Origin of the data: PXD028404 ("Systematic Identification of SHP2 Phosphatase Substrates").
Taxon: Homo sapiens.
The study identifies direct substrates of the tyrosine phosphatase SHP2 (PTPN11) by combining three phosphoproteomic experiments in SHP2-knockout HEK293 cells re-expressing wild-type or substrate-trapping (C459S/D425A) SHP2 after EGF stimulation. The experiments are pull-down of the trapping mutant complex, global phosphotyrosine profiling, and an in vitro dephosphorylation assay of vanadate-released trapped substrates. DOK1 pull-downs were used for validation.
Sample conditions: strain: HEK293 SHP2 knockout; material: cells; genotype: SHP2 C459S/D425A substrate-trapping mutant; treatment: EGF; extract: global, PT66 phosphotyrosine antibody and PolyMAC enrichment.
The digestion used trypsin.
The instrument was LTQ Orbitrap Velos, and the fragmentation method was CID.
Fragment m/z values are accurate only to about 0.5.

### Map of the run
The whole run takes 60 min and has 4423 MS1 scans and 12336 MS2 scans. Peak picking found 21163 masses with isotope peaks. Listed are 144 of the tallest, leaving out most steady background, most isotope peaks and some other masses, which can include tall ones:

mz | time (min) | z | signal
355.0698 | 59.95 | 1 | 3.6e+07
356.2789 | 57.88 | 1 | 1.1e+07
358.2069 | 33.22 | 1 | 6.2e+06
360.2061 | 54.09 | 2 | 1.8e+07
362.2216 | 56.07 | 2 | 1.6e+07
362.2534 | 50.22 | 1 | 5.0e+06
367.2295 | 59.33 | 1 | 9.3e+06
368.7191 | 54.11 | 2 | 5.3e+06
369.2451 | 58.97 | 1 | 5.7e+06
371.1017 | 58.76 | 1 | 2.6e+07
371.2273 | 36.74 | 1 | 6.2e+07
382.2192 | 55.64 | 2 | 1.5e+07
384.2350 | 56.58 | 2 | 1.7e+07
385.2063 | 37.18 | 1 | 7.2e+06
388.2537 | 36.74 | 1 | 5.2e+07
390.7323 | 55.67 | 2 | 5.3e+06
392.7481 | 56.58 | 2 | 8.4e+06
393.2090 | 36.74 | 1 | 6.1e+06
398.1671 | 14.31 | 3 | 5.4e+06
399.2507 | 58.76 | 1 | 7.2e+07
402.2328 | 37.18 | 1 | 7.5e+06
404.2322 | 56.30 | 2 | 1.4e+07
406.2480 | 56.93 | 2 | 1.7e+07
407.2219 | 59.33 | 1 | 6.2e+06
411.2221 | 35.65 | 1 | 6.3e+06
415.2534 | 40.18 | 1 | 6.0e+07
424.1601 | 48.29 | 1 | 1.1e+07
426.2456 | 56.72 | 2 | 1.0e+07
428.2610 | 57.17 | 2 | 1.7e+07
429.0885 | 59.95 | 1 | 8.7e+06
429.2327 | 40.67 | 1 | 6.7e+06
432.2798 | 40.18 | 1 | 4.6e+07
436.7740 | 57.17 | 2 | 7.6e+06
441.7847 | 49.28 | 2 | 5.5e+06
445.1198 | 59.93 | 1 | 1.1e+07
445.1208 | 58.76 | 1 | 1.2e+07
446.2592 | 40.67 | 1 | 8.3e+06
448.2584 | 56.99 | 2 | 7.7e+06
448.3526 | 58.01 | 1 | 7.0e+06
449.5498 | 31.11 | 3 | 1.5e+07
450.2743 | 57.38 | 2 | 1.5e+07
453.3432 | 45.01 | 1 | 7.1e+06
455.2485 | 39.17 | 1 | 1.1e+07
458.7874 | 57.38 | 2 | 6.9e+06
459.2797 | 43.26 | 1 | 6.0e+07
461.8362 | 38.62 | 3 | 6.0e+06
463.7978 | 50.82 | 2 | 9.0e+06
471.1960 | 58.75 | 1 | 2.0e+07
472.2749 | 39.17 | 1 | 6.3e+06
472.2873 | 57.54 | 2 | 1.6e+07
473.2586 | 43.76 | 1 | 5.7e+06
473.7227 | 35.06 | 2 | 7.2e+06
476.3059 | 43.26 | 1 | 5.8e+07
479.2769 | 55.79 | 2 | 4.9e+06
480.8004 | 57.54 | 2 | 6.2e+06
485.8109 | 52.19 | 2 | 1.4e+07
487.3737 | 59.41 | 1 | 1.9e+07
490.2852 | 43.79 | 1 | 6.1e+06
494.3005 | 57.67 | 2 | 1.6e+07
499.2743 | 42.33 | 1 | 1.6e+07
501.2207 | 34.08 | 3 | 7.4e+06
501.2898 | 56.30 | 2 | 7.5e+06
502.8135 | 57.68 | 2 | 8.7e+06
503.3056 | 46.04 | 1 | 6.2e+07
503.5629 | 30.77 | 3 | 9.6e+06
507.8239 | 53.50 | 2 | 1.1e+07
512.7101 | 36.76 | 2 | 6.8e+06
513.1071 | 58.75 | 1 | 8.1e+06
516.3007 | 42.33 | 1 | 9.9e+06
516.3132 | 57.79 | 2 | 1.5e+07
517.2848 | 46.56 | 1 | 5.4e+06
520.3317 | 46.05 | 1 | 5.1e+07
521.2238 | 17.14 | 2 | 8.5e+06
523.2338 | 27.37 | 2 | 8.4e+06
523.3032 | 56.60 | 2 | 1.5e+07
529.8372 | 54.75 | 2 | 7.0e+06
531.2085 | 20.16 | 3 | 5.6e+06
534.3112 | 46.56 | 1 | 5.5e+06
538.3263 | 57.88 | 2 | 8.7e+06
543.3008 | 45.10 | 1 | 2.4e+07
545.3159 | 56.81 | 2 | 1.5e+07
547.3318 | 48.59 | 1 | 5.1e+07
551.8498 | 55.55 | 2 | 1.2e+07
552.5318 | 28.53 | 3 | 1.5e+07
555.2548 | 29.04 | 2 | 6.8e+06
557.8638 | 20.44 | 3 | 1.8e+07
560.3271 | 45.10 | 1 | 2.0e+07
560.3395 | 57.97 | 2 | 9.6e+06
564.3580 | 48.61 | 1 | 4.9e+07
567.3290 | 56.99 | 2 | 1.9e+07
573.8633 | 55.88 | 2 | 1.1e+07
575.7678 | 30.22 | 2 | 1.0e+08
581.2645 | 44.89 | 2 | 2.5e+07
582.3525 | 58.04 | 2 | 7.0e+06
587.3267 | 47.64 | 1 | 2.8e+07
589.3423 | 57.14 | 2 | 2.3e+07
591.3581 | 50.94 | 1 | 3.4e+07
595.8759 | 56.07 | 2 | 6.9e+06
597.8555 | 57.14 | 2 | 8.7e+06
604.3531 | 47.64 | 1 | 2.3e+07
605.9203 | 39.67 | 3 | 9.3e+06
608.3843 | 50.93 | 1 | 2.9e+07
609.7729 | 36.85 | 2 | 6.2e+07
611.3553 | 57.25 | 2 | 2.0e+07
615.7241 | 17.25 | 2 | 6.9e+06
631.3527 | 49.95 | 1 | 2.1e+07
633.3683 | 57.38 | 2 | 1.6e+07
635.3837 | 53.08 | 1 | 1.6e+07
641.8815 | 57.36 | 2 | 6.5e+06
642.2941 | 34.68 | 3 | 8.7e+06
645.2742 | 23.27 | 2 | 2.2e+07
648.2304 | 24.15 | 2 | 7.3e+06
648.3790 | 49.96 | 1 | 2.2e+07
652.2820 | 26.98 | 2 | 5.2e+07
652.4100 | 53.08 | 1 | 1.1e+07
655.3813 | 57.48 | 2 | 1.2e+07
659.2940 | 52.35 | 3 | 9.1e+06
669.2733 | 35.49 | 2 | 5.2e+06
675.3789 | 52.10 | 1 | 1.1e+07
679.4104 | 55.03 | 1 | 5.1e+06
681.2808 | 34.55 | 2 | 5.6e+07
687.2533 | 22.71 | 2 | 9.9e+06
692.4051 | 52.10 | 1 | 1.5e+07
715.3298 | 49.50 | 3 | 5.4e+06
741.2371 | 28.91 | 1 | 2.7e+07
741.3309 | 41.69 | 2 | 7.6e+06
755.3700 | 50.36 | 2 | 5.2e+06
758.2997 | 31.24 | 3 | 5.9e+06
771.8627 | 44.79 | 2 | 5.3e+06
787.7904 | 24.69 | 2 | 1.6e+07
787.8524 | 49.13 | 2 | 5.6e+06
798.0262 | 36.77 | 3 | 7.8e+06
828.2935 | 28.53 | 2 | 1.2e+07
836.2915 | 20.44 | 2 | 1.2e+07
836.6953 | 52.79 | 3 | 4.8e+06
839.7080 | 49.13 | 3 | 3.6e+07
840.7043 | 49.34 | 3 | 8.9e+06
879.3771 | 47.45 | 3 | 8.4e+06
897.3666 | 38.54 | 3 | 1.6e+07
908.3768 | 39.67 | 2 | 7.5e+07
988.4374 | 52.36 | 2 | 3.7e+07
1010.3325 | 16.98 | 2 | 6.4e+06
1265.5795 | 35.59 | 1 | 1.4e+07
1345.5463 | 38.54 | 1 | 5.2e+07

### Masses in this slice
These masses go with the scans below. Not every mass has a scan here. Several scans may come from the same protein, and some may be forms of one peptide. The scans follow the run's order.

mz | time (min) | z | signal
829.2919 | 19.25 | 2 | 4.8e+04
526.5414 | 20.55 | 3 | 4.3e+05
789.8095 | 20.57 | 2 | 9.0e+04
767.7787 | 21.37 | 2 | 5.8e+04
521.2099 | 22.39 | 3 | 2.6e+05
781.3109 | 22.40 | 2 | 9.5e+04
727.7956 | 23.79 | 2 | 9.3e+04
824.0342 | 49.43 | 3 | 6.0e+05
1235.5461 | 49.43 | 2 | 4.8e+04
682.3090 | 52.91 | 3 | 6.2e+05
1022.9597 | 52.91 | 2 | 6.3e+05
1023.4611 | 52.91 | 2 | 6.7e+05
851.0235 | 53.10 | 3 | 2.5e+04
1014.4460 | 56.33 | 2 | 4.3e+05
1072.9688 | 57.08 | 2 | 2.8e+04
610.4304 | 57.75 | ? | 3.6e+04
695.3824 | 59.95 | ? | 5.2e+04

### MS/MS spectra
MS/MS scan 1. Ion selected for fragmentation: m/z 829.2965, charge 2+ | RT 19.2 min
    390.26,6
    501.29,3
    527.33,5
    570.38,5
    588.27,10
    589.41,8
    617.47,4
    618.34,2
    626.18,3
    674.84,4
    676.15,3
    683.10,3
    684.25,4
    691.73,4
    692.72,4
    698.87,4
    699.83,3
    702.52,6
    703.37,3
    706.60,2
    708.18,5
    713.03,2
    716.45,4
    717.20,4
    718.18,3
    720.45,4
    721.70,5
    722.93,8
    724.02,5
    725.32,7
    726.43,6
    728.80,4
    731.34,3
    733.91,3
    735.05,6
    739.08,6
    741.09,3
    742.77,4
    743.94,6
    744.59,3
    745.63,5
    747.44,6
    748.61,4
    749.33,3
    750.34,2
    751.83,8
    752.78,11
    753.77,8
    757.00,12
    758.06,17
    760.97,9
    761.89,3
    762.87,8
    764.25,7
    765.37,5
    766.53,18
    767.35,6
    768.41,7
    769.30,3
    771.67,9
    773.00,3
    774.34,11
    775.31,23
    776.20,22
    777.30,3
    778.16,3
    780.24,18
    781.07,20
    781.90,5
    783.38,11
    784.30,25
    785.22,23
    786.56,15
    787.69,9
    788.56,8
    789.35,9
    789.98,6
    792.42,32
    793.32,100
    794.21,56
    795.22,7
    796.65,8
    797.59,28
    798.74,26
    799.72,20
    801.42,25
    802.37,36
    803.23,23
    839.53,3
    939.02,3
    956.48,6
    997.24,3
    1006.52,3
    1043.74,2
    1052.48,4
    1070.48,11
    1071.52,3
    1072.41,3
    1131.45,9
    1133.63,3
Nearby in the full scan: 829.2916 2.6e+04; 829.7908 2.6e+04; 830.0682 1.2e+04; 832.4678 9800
Assignment: M[+15.9949]QNHGY[+79.9663]ENPTY[+79.9663]K - low / M[+15.9949]QNHGY[+79.9663]ENPT[+79.9663]YK - low
The fragments leave the site open.
Protein: Amyloid beta precursor like protein 2 (APLP2, Q06481)
Fragment assignments under the best match:
- b4, 527.33
- y4, 588.27
- y5-H2O, 684.25
- b8, 1070.48
- b8 13C, 1071.52
- y8, 1131.45

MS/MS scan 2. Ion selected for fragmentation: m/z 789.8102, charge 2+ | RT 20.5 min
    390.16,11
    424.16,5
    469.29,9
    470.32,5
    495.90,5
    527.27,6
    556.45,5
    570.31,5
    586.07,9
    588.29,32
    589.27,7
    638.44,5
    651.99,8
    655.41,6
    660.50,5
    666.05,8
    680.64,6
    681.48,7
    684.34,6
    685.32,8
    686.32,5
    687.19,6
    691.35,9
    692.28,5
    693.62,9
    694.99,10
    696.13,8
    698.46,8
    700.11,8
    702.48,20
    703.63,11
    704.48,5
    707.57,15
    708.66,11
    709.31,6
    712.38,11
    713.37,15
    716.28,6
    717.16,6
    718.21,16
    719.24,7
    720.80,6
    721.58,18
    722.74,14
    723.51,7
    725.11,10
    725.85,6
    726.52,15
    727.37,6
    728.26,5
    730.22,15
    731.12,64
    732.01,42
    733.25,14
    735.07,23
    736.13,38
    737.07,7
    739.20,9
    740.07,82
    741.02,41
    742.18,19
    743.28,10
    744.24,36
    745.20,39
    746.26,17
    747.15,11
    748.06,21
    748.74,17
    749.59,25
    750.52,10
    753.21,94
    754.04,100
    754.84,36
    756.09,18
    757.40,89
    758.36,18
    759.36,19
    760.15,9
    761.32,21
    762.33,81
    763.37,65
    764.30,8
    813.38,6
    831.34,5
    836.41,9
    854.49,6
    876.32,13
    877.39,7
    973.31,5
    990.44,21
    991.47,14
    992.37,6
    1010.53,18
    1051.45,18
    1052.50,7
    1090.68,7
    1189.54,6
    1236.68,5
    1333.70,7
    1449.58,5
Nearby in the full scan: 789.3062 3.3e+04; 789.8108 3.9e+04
Assignment: M[+15.9949]QNHGYENPTY[+79.9663]K as its M+1 isotope - moderate / M[+15.9949]QNHGYENPT[+79.9663]YK as its M+1 isotope - very low
The fragments leave the site open.
Protein: Amyloid beta precursor like protein 2 (APLP2, Q06481), if the peptide is right
Fragment assignments under the best match:
- y2 or b3, 390.16
- b4, 527.27
- y4-H2O, 570.31
- y4, 588.29
- y4 13C, 589.27
- y10++, 651.99
- y5-H2O, 684.34
- y5-NH3, 685.32
- y5, 702.48
- y5 13C, 703.63
- b6-NH3, 730.22
- y6-H2O, 813.38
- y6, 831.34
- b7, 876.32
- b7 13C, 877.39
- b8-NH3, 973.31
- b8, 990.44
- b8 13C, 991.47
- y8, 1051.45
- y8 13C, 1052.50

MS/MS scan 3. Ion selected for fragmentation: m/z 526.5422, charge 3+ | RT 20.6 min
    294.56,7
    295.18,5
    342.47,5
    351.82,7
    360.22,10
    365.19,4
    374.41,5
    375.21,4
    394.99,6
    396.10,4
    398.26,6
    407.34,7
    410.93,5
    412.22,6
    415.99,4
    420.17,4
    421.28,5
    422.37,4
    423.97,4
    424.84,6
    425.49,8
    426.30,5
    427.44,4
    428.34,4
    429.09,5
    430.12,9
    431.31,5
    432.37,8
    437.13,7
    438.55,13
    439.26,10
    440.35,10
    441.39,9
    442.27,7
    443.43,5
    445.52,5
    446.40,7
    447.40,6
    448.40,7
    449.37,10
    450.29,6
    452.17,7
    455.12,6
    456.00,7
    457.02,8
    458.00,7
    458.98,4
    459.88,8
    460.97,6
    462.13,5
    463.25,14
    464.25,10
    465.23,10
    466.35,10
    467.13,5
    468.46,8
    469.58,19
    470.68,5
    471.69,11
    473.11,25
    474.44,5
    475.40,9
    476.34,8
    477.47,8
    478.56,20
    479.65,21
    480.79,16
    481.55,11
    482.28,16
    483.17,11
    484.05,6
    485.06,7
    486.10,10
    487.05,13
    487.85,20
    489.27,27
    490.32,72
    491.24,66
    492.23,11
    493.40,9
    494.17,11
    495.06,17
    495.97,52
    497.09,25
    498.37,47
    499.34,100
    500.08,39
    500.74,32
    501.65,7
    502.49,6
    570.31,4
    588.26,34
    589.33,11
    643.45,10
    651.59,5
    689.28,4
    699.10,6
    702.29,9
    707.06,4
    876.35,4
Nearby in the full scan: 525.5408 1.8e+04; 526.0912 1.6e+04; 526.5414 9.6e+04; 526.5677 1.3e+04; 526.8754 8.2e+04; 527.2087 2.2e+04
Assignment: M[+15.9949]QNHGYENPTY[+79.9663]K - moderate
Protein: Amyloid beta precursor like protein 2 (APLP2, Q06481), if the peptide is right
Fragment assignments:
- b7++, 438.55
- b8++, 495.97
- y4, 588.26
- y4 13C, 589.33
- y5, 702.29
- b7, 876.35

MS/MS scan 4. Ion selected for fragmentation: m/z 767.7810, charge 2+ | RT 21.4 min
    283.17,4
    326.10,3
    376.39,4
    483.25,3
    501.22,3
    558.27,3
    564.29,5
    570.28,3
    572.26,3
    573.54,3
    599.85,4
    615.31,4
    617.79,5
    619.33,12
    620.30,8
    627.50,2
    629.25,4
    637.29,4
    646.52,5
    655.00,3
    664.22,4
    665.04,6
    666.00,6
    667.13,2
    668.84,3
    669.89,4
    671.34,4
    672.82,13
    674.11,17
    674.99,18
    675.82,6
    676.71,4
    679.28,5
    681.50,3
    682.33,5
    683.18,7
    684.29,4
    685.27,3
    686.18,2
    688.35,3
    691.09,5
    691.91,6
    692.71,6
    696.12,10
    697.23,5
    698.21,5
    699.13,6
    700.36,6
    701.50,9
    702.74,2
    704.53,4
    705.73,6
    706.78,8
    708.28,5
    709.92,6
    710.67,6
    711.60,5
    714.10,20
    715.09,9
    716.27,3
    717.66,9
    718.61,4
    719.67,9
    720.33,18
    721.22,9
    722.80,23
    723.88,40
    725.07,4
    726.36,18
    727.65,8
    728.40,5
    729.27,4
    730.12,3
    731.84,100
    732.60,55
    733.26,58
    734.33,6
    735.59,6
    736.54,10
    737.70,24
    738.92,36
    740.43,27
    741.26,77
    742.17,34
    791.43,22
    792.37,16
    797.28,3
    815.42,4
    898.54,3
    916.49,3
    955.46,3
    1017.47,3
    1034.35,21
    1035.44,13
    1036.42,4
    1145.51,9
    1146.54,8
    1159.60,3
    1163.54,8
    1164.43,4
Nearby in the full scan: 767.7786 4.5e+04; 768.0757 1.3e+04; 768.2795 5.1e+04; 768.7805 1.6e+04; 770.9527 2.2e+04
Assignment: ADGGAEY[+79.9663]ATY[+79.9663]QTK - very high
Protein: Isoform B of Membrane cofactor protein (CD46, P15529-2) (or a close relative)
Fragment assignments:
- b4-H2O, 283.17
- y3, 376.39
- b6-H2O, 483.25
- b6, 501.22
- y4, 619.33
- y11++, 674.99
- y5, 720.33
- y5 13C, 721.22
- b7-H2O, 726.36
- y6, 791.43
- b8-H2O, 797.28
- b8, 815.42
- b9, 916.49
- y7, 1034.35
- y7 13C, 1035.44
- y8-H2O, 1145.51
- y8, 1163.54
- y8 13C, 1164.43

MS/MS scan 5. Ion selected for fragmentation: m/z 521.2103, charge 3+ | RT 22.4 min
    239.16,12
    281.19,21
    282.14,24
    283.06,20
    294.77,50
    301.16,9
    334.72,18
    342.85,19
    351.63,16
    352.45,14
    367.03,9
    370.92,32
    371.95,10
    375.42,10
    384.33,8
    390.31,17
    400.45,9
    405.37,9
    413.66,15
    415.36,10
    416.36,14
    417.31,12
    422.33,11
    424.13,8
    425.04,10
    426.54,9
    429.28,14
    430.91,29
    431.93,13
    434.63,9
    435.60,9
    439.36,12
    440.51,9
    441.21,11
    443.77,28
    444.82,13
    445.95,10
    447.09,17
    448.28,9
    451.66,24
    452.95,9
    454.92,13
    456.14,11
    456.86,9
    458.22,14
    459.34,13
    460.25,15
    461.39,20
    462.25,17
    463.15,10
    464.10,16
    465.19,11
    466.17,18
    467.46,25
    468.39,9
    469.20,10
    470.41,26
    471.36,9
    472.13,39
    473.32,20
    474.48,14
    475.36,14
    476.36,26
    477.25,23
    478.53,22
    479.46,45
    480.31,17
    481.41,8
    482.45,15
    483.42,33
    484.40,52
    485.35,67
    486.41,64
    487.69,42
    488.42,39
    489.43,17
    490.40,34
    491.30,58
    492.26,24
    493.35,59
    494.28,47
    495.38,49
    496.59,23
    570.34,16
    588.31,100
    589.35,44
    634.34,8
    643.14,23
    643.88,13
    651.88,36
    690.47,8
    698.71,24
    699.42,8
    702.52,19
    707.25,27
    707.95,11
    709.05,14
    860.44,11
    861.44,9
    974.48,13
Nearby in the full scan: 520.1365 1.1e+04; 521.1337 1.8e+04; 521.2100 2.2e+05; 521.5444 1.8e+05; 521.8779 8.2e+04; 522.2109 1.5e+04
Assignment: MQNHGYENPTY[+79.9663]K - high
Protein: Amyloid beta precursor like protein 2 (APLP2, Q06481)
Fragment assignments:
- y4++, 294.77
- y2, 390.31
- y6++, 416.36
- b7++, 430.91
- b8++, 487.69
- y3, 491.30
- y3 13C, 492.26
- y4, 588.31
- y4 13C, 589.35
- y10++, 651.88
- b7, 860.44
- b8, 974.48

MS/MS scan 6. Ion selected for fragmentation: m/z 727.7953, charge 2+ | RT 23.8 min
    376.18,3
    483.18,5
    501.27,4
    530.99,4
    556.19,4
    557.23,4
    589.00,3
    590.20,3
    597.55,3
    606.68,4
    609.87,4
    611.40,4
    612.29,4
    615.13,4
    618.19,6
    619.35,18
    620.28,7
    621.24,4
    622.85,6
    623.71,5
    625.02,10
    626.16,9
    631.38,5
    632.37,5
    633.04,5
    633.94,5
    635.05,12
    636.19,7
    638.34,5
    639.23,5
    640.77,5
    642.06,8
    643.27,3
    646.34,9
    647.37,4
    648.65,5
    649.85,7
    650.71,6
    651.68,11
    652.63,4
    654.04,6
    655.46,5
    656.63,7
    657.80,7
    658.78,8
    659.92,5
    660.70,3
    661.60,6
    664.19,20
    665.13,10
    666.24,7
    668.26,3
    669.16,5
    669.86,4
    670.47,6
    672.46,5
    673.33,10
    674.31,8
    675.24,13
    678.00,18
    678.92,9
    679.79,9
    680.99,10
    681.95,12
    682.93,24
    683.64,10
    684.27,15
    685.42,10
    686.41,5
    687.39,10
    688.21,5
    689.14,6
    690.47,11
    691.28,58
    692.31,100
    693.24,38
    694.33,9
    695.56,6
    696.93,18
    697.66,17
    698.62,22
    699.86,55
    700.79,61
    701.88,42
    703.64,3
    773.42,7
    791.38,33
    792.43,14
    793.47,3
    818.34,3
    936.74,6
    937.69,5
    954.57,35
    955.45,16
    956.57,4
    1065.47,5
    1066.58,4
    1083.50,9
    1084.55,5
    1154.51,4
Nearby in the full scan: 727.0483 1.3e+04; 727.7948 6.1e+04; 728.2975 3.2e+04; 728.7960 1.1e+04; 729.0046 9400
Compared with scan 4, this peptide measures about 79.97 Da lighter. Recurring here: that scan's b6, y3, y4 and y6. Shifted by that mass, divided by the ion's charge: scan 4's y7 to 954.57, y8 to 1083.50, y11++ to 635.05.
Assignment: ADGGAEYATY[+79.9663]QTK - moderate / ADGGAEYAT[+79.9663]YQTK - very low / ADGGAEYATYQT[+79.9663]K - very low
The fragments leave the site open.
Protein: Isoform B of Membrane cofactor protein (CD46, P15529-2) (or a close relative)
Fragment assignments under the best match:
- y3, 376.18
- b6-H2O, 483.18
- b6, 501.27
- y4, 619.35
- y4 13C, 620.28
- y11++, 635.05
- b7-H2O, 646.34
- b7-H2O 13C, 647.37
- b7, 664.19
- b7 13C, 665.13
- y12++, 692.31
- y6-H2O, 773.42
- y6, 791.38
- y6 13C, 792.43
- b9-H2O, 818.34
- y7, 954.57
- y7 13C, 955.45
- y8-H2O, 1065.47
- y8, 1083.50
- y8 13C, 1084.55
- y9, 1154.51

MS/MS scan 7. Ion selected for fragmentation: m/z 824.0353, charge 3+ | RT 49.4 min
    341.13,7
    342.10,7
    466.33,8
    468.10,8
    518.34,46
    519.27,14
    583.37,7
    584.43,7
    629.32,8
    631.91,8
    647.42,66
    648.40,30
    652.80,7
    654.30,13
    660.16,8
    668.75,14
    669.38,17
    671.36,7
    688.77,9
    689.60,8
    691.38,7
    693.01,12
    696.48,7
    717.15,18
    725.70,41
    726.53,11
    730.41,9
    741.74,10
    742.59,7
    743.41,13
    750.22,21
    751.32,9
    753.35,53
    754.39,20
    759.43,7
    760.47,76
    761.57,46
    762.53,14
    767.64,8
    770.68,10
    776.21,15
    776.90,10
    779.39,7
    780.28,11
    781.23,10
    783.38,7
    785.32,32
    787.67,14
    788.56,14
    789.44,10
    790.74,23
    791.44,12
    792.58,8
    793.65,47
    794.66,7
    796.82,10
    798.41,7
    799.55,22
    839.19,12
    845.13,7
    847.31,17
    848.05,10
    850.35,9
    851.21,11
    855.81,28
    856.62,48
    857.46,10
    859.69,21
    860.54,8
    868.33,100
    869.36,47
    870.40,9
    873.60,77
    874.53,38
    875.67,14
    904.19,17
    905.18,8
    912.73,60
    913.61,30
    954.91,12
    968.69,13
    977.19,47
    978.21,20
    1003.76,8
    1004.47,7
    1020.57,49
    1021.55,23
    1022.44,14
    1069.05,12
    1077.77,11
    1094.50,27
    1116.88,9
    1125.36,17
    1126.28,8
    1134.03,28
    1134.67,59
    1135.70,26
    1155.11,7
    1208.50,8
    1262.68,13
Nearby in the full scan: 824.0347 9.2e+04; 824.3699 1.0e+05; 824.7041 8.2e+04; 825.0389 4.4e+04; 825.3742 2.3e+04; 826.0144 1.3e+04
Assignment: SHY[+79.9663]ADVDPENQNFLLESNLGK - high
Protein: Sodium-coupled neutral amino acid symporter 2 (SLC38A2, Q96QD8)
Fragment assignments:
- b3, 468.10
- y5, 518.34
- y5 13C, 519.27
- y6-H2O, 629.32
- y11++, 631.91
- y6, 647.42
- y6 13C, 648.40
- b5, 654.30
- b11++, 668.75
- b12++, 725.70
- y7-NH3, 743.41
- b6, 753.35
- b6 13C, 754.39
- y7, 760.47
- y7 13C, 761.57
- b13++, 799.55
- b7-H2O, 850.35
- b14++, 855.81
- y15++, 859.69
- b7, 868.33
- b7 13C, 869.36
- y8, 873.60
- y8 13C, 874.53
- b15++, 912.73
- b16++, 977.19
- y9 or b17++, 1020.57
- b18++, 1077.77
- b9, 1094.50
- b19++, 1134.03
- y10, 1134.67
- y10 13C, 1135.70
- b10, 1208.50
- y11, 1262.68

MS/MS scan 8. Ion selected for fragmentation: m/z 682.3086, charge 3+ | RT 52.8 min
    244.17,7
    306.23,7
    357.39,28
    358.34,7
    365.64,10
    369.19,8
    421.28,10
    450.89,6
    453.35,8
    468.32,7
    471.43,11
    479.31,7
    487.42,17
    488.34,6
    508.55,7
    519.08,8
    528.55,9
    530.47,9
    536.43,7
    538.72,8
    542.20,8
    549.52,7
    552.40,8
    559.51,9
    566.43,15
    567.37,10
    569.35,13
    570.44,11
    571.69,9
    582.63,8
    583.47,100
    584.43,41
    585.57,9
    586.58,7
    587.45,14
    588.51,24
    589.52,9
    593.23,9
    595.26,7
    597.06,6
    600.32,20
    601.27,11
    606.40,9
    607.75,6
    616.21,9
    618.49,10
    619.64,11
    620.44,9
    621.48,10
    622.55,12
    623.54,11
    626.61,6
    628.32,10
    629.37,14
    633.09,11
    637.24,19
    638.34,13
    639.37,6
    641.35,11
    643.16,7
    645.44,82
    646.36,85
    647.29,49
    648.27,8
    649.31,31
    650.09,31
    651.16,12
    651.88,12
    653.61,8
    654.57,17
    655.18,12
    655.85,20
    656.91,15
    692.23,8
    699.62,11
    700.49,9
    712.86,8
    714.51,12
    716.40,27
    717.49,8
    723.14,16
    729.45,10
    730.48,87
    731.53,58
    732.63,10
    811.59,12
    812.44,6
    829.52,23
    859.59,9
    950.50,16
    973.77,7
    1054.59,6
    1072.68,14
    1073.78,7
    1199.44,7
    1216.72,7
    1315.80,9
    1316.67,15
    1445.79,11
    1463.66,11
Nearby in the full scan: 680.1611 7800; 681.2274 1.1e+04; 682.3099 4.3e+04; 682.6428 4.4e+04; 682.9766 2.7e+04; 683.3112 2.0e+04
Assignment: QETEVELY[+79.9663]NEFPEPIK - very high
Protein: Ras-related protein Rab-7a (RAB7A, P51149)
Fragment assignments:
- y3, 357.39
- y3 13C, 358.34
- y4-H2O, 468.32
- y8++, 487.42
- b4, 488.34
- y5-NH3, 566.43
- b5-H2O, 569.35
- y5, 583.47
- y5 13C, 584.43
- b5, 587.45
- b10-H2O++, 649.31
- b6, 716.40
- b6 13C, 717.49
- y6, 730.48
- b7-H2O, 811.59
- b7, 829.52
- y7, 859.59
- b8-H2O, 1054.59
- b8, 1072.68
- b8 13C, 1073.78
- y9, 1216.72

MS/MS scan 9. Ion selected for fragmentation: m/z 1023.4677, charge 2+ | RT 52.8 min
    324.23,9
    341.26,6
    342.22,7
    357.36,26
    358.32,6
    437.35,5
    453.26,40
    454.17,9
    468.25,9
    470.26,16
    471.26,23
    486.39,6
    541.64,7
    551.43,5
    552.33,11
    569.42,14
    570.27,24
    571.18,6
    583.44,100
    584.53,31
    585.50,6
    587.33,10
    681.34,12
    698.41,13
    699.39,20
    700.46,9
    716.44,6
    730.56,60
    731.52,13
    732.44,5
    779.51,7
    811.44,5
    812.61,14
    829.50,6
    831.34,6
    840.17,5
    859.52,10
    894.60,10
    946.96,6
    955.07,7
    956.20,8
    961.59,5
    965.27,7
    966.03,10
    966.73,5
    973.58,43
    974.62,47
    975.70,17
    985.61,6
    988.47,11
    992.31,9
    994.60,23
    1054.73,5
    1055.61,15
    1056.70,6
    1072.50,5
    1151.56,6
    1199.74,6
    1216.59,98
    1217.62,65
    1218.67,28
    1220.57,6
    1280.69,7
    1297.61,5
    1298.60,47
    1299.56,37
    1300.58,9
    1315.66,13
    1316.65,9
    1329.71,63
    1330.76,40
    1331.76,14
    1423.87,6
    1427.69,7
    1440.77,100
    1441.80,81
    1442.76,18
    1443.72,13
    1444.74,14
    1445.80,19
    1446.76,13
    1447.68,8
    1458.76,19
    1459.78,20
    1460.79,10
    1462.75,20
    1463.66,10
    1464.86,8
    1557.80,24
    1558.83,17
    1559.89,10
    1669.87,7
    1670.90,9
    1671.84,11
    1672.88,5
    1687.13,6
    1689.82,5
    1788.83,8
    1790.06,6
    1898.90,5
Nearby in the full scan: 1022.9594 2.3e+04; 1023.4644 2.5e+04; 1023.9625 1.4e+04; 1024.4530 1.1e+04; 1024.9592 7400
Assignment: QETEVELY[+79.9663]NEFPEPIK as its M+1 isotope - very high
Protein: Ras-related protein Rab-7a (RAB7A, P51149)
Fragment assignments:
- b3-H2O, 341.26
- b3-NH3, 342.22
- y3, 357.36
- y3 13C, 358.32
- b4-H2O, 470.26
- b4-NH3, 471.26
- y4, 486.39
- b5-H2O, 569.42
- b5-NH3, 570.27
- b5-NH3 13C, 571.18
- y5, 583.44
- y5 13C, 584.53
- b5, 587.33
- b6-H2O, 698.41
- b6-NH3, 699.39
- b6-NH3 13C, 700.46
- b6, 716.44
- y6, 730.56
- y6 13C, 731.52
- y12++, 779.51
- b7-H2O, 811.44
- b7, 829.50
- y7, 859.52
- y14++, 894.60
- y8, 973.58
- b8, 1072.50
- y9, 1216.59
- y9 13C, 1217.62
- b10-H2O, 1297.61
- b10-NH3, 1298.60
- b10-NH3 13C, 1299.56
- b10, 1315.66
- b10 13C, 1316.65
- y10, 1329.71
- y10 13C, 1330.76
- b11-H2O, 1444.74
- y11, 1458.76
- y11 13C, 1459.78
- b11, 1462.75
- b11 13C, 1463.66
- y12, 1557.80
- y12 13C, 1558.83
- y13-NH3, 1669.87

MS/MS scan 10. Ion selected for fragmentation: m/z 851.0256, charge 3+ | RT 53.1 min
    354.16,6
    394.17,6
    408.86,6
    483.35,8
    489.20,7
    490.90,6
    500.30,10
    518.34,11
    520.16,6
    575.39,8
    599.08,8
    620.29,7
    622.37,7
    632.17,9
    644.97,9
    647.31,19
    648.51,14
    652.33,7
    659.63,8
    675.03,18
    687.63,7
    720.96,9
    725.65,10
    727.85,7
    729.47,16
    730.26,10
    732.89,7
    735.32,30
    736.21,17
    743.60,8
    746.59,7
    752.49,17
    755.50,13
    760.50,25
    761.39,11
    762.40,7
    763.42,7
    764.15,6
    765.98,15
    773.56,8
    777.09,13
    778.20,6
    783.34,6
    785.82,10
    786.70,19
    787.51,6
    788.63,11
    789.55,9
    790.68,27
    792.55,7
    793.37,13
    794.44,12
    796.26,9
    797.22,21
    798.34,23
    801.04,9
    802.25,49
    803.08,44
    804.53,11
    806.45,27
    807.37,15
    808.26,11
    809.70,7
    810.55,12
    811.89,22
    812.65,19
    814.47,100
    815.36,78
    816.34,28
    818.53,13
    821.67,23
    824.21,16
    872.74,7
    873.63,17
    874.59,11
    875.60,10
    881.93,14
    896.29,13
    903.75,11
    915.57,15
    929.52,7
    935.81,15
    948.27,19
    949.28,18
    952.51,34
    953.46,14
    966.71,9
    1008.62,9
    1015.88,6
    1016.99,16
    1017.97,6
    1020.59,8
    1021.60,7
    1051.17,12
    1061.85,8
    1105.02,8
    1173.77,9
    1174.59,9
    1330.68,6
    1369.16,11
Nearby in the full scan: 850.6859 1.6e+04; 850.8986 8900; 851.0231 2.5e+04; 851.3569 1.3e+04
Assignment: S[+79.9663]HY[+79.9663]ADVDPENQNFLLESNLGK as its M+1 isotope - moderate / S[+79.9663]HY[+79.9663]ADVDPENQN[+0.9840]FLLESNLGK - very low
Either deamidation, or the instrument picked a heavier isotope.
Protein: Sodium-coupled neutral amino acid symporter 2 (SLC38A2, Q96QD8)
Fragment assignments under the best match:
- y5-H2O, 500.30
- y5, 518.34
- a3, 520.16
- y11++, 632.17
- b10++, 644.97
- y6, 647.31
- b11-H3PO4++, 659.63
- b6-H3PO4, 735.32
- b6-H3PO4 13C, 736.21
- y7, 760.50
- y7 13C, 761.39
- b12++, 765.98
- y14++, 802.25
- y8, 873.63
- y8 13C, 874.59
- b7, 948.27
- b15++, 952.51
- y17++, 966.71
- b16++, 1016.99
- y9, 1020.59

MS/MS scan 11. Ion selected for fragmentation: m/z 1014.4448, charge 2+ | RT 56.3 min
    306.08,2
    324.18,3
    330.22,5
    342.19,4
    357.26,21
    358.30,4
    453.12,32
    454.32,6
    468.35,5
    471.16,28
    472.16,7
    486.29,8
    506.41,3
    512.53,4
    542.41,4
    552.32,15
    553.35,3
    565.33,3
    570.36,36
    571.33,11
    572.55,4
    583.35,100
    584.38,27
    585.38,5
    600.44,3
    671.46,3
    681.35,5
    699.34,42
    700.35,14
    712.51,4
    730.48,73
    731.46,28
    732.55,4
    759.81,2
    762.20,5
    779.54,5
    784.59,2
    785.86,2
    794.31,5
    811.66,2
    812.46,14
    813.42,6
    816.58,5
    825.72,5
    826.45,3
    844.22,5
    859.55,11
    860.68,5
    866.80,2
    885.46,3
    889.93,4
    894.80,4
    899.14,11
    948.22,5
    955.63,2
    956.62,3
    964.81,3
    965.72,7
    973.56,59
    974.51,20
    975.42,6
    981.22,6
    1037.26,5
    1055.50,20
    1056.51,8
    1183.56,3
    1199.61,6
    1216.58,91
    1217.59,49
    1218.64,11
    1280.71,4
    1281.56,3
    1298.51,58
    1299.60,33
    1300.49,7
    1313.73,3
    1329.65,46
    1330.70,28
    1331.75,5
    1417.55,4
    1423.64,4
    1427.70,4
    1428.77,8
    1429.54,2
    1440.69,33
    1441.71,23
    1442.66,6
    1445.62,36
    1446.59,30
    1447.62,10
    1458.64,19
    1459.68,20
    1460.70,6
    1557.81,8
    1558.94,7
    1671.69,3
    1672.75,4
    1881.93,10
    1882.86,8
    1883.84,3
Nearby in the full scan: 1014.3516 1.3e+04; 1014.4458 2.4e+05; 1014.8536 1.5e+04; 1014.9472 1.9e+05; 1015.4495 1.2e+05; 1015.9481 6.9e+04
Relative to scan 8, the neutral mass is about 17.03 Da lighter. Shared peaks include that scan's y3, y5, y6, y7 and y9. Shifted by that mass: scan 8's b4 to 471.16, b5 to 570.36, b6 to 699.34, b7 to 812.46, b8 to 1055.50.
Assignment: [-17.0265]-QETEVELY[+79.9663]NEFPEPIK - very high
Protein: Ras-related protein Rab-7a (RAB7A, P51149)
Fragment assignments:
- b3-H2O, 324.18
- b3, 342.19
- y3, 357.26
- y3 13C, 358.30
- b4-H2O, 453.12
- y4-H2O, 468.35
- b4, 471.16
- b4 13C, 472.16
- y4, 486.29
- a5, 542.41
- b5-H2O, 552.32
- y5-H2O, 565.33
- b5, 570.36
- b5 13C, 571.33
- y5, 583.35
- y5 13C, 584.38
- a6, 671.46
- b6-H2O, 681.35
- b6, 699.34
- b6 13C, 700.35
- y6-H2O, 712.51
- y6, 730.48
- y6 13C, 731.46
- y12++, 779.54
- b7-H2O, 794.31
- b7, 812.46
- b7 13C, 813.42
- y7, 859.55
- y7 13C, 860.68
- y8-H2O, 955.63
- y8-NH3, 956.62
- y8, 973.56
- y8 13C, 974.51
- b8, 1055.50
- b8 13C, 1056.51
- y9-NH3, 1199.61
- y9, 1216.58
- y9 13C, 1217.59
- b10, 1298.51
- b10 13C, 1299.60
- y10, 1329.65
- y10 13C, 1330.70
- b11-H2O, 1427.70
- b11, 1445.62
- b11 13C, 1446.59
- y11, 1458.64
- y11 13C, 1459.68
- y12, 1557.81
- y12 13C, 1558.94
- b13, 1671.69
- b15, 1881.93
- b15 13C, 1882.86

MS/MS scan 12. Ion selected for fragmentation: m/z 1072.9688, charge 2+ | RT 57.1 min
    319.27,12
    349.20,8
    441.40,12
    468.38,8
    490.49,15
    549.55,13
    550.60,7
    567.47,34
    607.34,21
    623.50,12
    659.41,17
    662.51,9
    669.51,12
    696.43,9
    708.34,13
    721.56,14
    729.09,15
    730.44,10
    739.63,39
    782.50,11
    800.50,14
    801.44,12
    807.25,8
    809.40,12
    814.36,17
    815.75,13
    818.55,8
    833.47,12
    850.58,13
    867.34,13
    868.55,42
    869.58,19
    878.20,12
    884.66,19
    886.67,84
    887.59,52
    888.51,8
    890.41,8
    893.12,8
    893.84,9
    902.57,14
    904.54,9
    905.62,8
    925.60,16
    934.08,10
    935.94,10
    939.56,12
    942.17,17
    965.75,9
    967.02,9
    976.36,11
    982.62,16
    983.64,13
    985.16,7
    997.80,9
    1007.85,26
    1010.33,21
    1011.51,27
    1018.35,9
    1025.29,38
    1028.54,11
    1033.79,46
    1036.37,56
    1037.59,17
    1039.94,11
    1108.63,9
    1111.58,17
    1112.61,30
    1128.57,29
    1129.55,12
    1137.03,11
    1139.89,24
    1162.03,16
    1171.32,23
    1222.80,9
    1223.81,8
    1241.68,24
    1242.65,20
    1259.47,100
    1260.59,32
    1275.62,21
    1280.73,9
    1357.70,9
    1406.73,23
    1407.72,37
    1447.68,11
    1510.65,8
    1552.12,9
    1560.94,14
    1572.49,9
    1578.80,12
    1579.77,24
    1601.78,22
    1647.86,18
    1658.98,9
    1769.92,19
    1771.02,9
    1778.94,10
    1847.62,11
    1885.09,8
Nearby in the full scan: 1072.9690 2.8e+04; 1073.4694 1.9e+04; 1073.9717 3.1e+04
Assignment: PAVVTVGDFPEEDY[+79.9663]GLDEI - very high
Protein: Tubulin-folding cofactor B (TBCB, Q99426)
Fragment assignments:
- b4-H2O, 349.20
- b5, 468.38
- b6-H2O, 549.55
- b6, 567.47
- b8-H2O, 721.56
- b8, 739.63
- b9-H2O, 868.55
- b9-H2O 13C, 869.58
- b9, 886.67
- b9 13C, 887.59
- y7, 904.54
- b10-H2O, 965.75
- y8, 1033.79
- b11, 1112.61
- b12, 1241.68
- b12 13C, 1242.65
- y10, 1259.47
- y10 13C, 1260.59
- y11, 1406.73
- y13, 1578.80
- b16, 1769.92
- b16 13C, 1771.02
- y15, 1778.94
- b17, 1885.09

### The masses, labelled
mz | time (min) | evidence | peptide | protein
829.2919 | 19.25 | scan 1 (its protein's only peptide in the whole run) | M[+15.9949]QNHGY[+79.9663]ENPTY[+79.9663]K (site uncertain) | APLP2 (rests on one peptide)
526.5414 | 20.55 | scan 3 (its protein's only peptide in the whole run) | M[+15.9949]QNHGYENPTY[+79.9663]K (uncertain) | APLP2, if the peptide is right (rests on one peptide)
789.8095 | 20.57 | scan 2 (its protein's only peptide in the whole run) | M[+15.9949]QNHGYENPTY[+79.9663]K as its M+1 isotope (uncertain) | APLP2, if the peptide is right (rests on one peptide)
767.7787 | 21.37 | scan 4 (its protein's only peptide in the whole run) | ADGGAEY[+79.9663]ATY[+79.9663]QTK | CD46 (or a close relative) (rests on one peptide)
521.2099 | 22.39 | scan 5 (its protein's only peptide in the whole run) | MQNHGYENPTY[+79.9663]K | APLP2 (rests on one peptide)
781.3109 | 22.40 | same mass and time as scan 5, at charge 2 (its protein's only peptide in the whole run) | MQNHGYENPTY[+79.9663]K | APLP2 (rests on one peptide)
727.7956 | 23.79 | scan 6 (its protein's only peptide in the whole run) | ADGGAEYATY[+79.9663]QTK (site uncertain) | CD46 (or a close relative) (rests on one peptide)
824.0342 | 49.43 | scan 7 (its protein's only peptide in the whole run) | SHY[+79.9663]ADVDPENQNFLLESNLGK | SLC38A2 (rests on one peptide)
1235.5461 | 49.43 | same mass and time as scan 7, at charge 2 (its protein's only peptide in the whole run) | SHY[+79.9663]ADVDPENQNFLLESNLGK | SLC38A2 (rests on one peptide)
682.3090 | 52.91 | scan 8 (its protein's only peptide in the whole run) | QETEVELY[+79.9663]NEFPEPIK | RAB7A (rests on one peptide)
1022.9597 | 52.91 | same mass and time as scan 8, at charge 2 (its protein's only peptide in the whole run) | QETEVELY[+79.9663]NEFPEPIK | RAB7A (rests on one peptide)
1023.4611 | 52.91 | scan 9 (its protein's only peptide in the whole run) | QETEVELY[+79.9663]NEFPEPIK as its M+1 isotope | RAB7A (rests on one peptide)
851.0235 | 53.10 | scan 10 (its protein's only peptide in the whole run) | S[+79.9663]HY[+79.9663]ADVDPENQNFLLESNLGK as its M+1 isotope (uncertain) | SLC38A2 (rests on one peptide)
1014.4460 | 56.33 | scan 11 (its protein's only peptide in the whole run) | [-17.0265]-QETEVELY[+79.9663]NEFPEPIK | RAB7A (rests on one peptide)
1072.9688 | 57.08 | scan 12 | PAVVTVGDFPEEDY[+79.9663]GLDEI | TBCB
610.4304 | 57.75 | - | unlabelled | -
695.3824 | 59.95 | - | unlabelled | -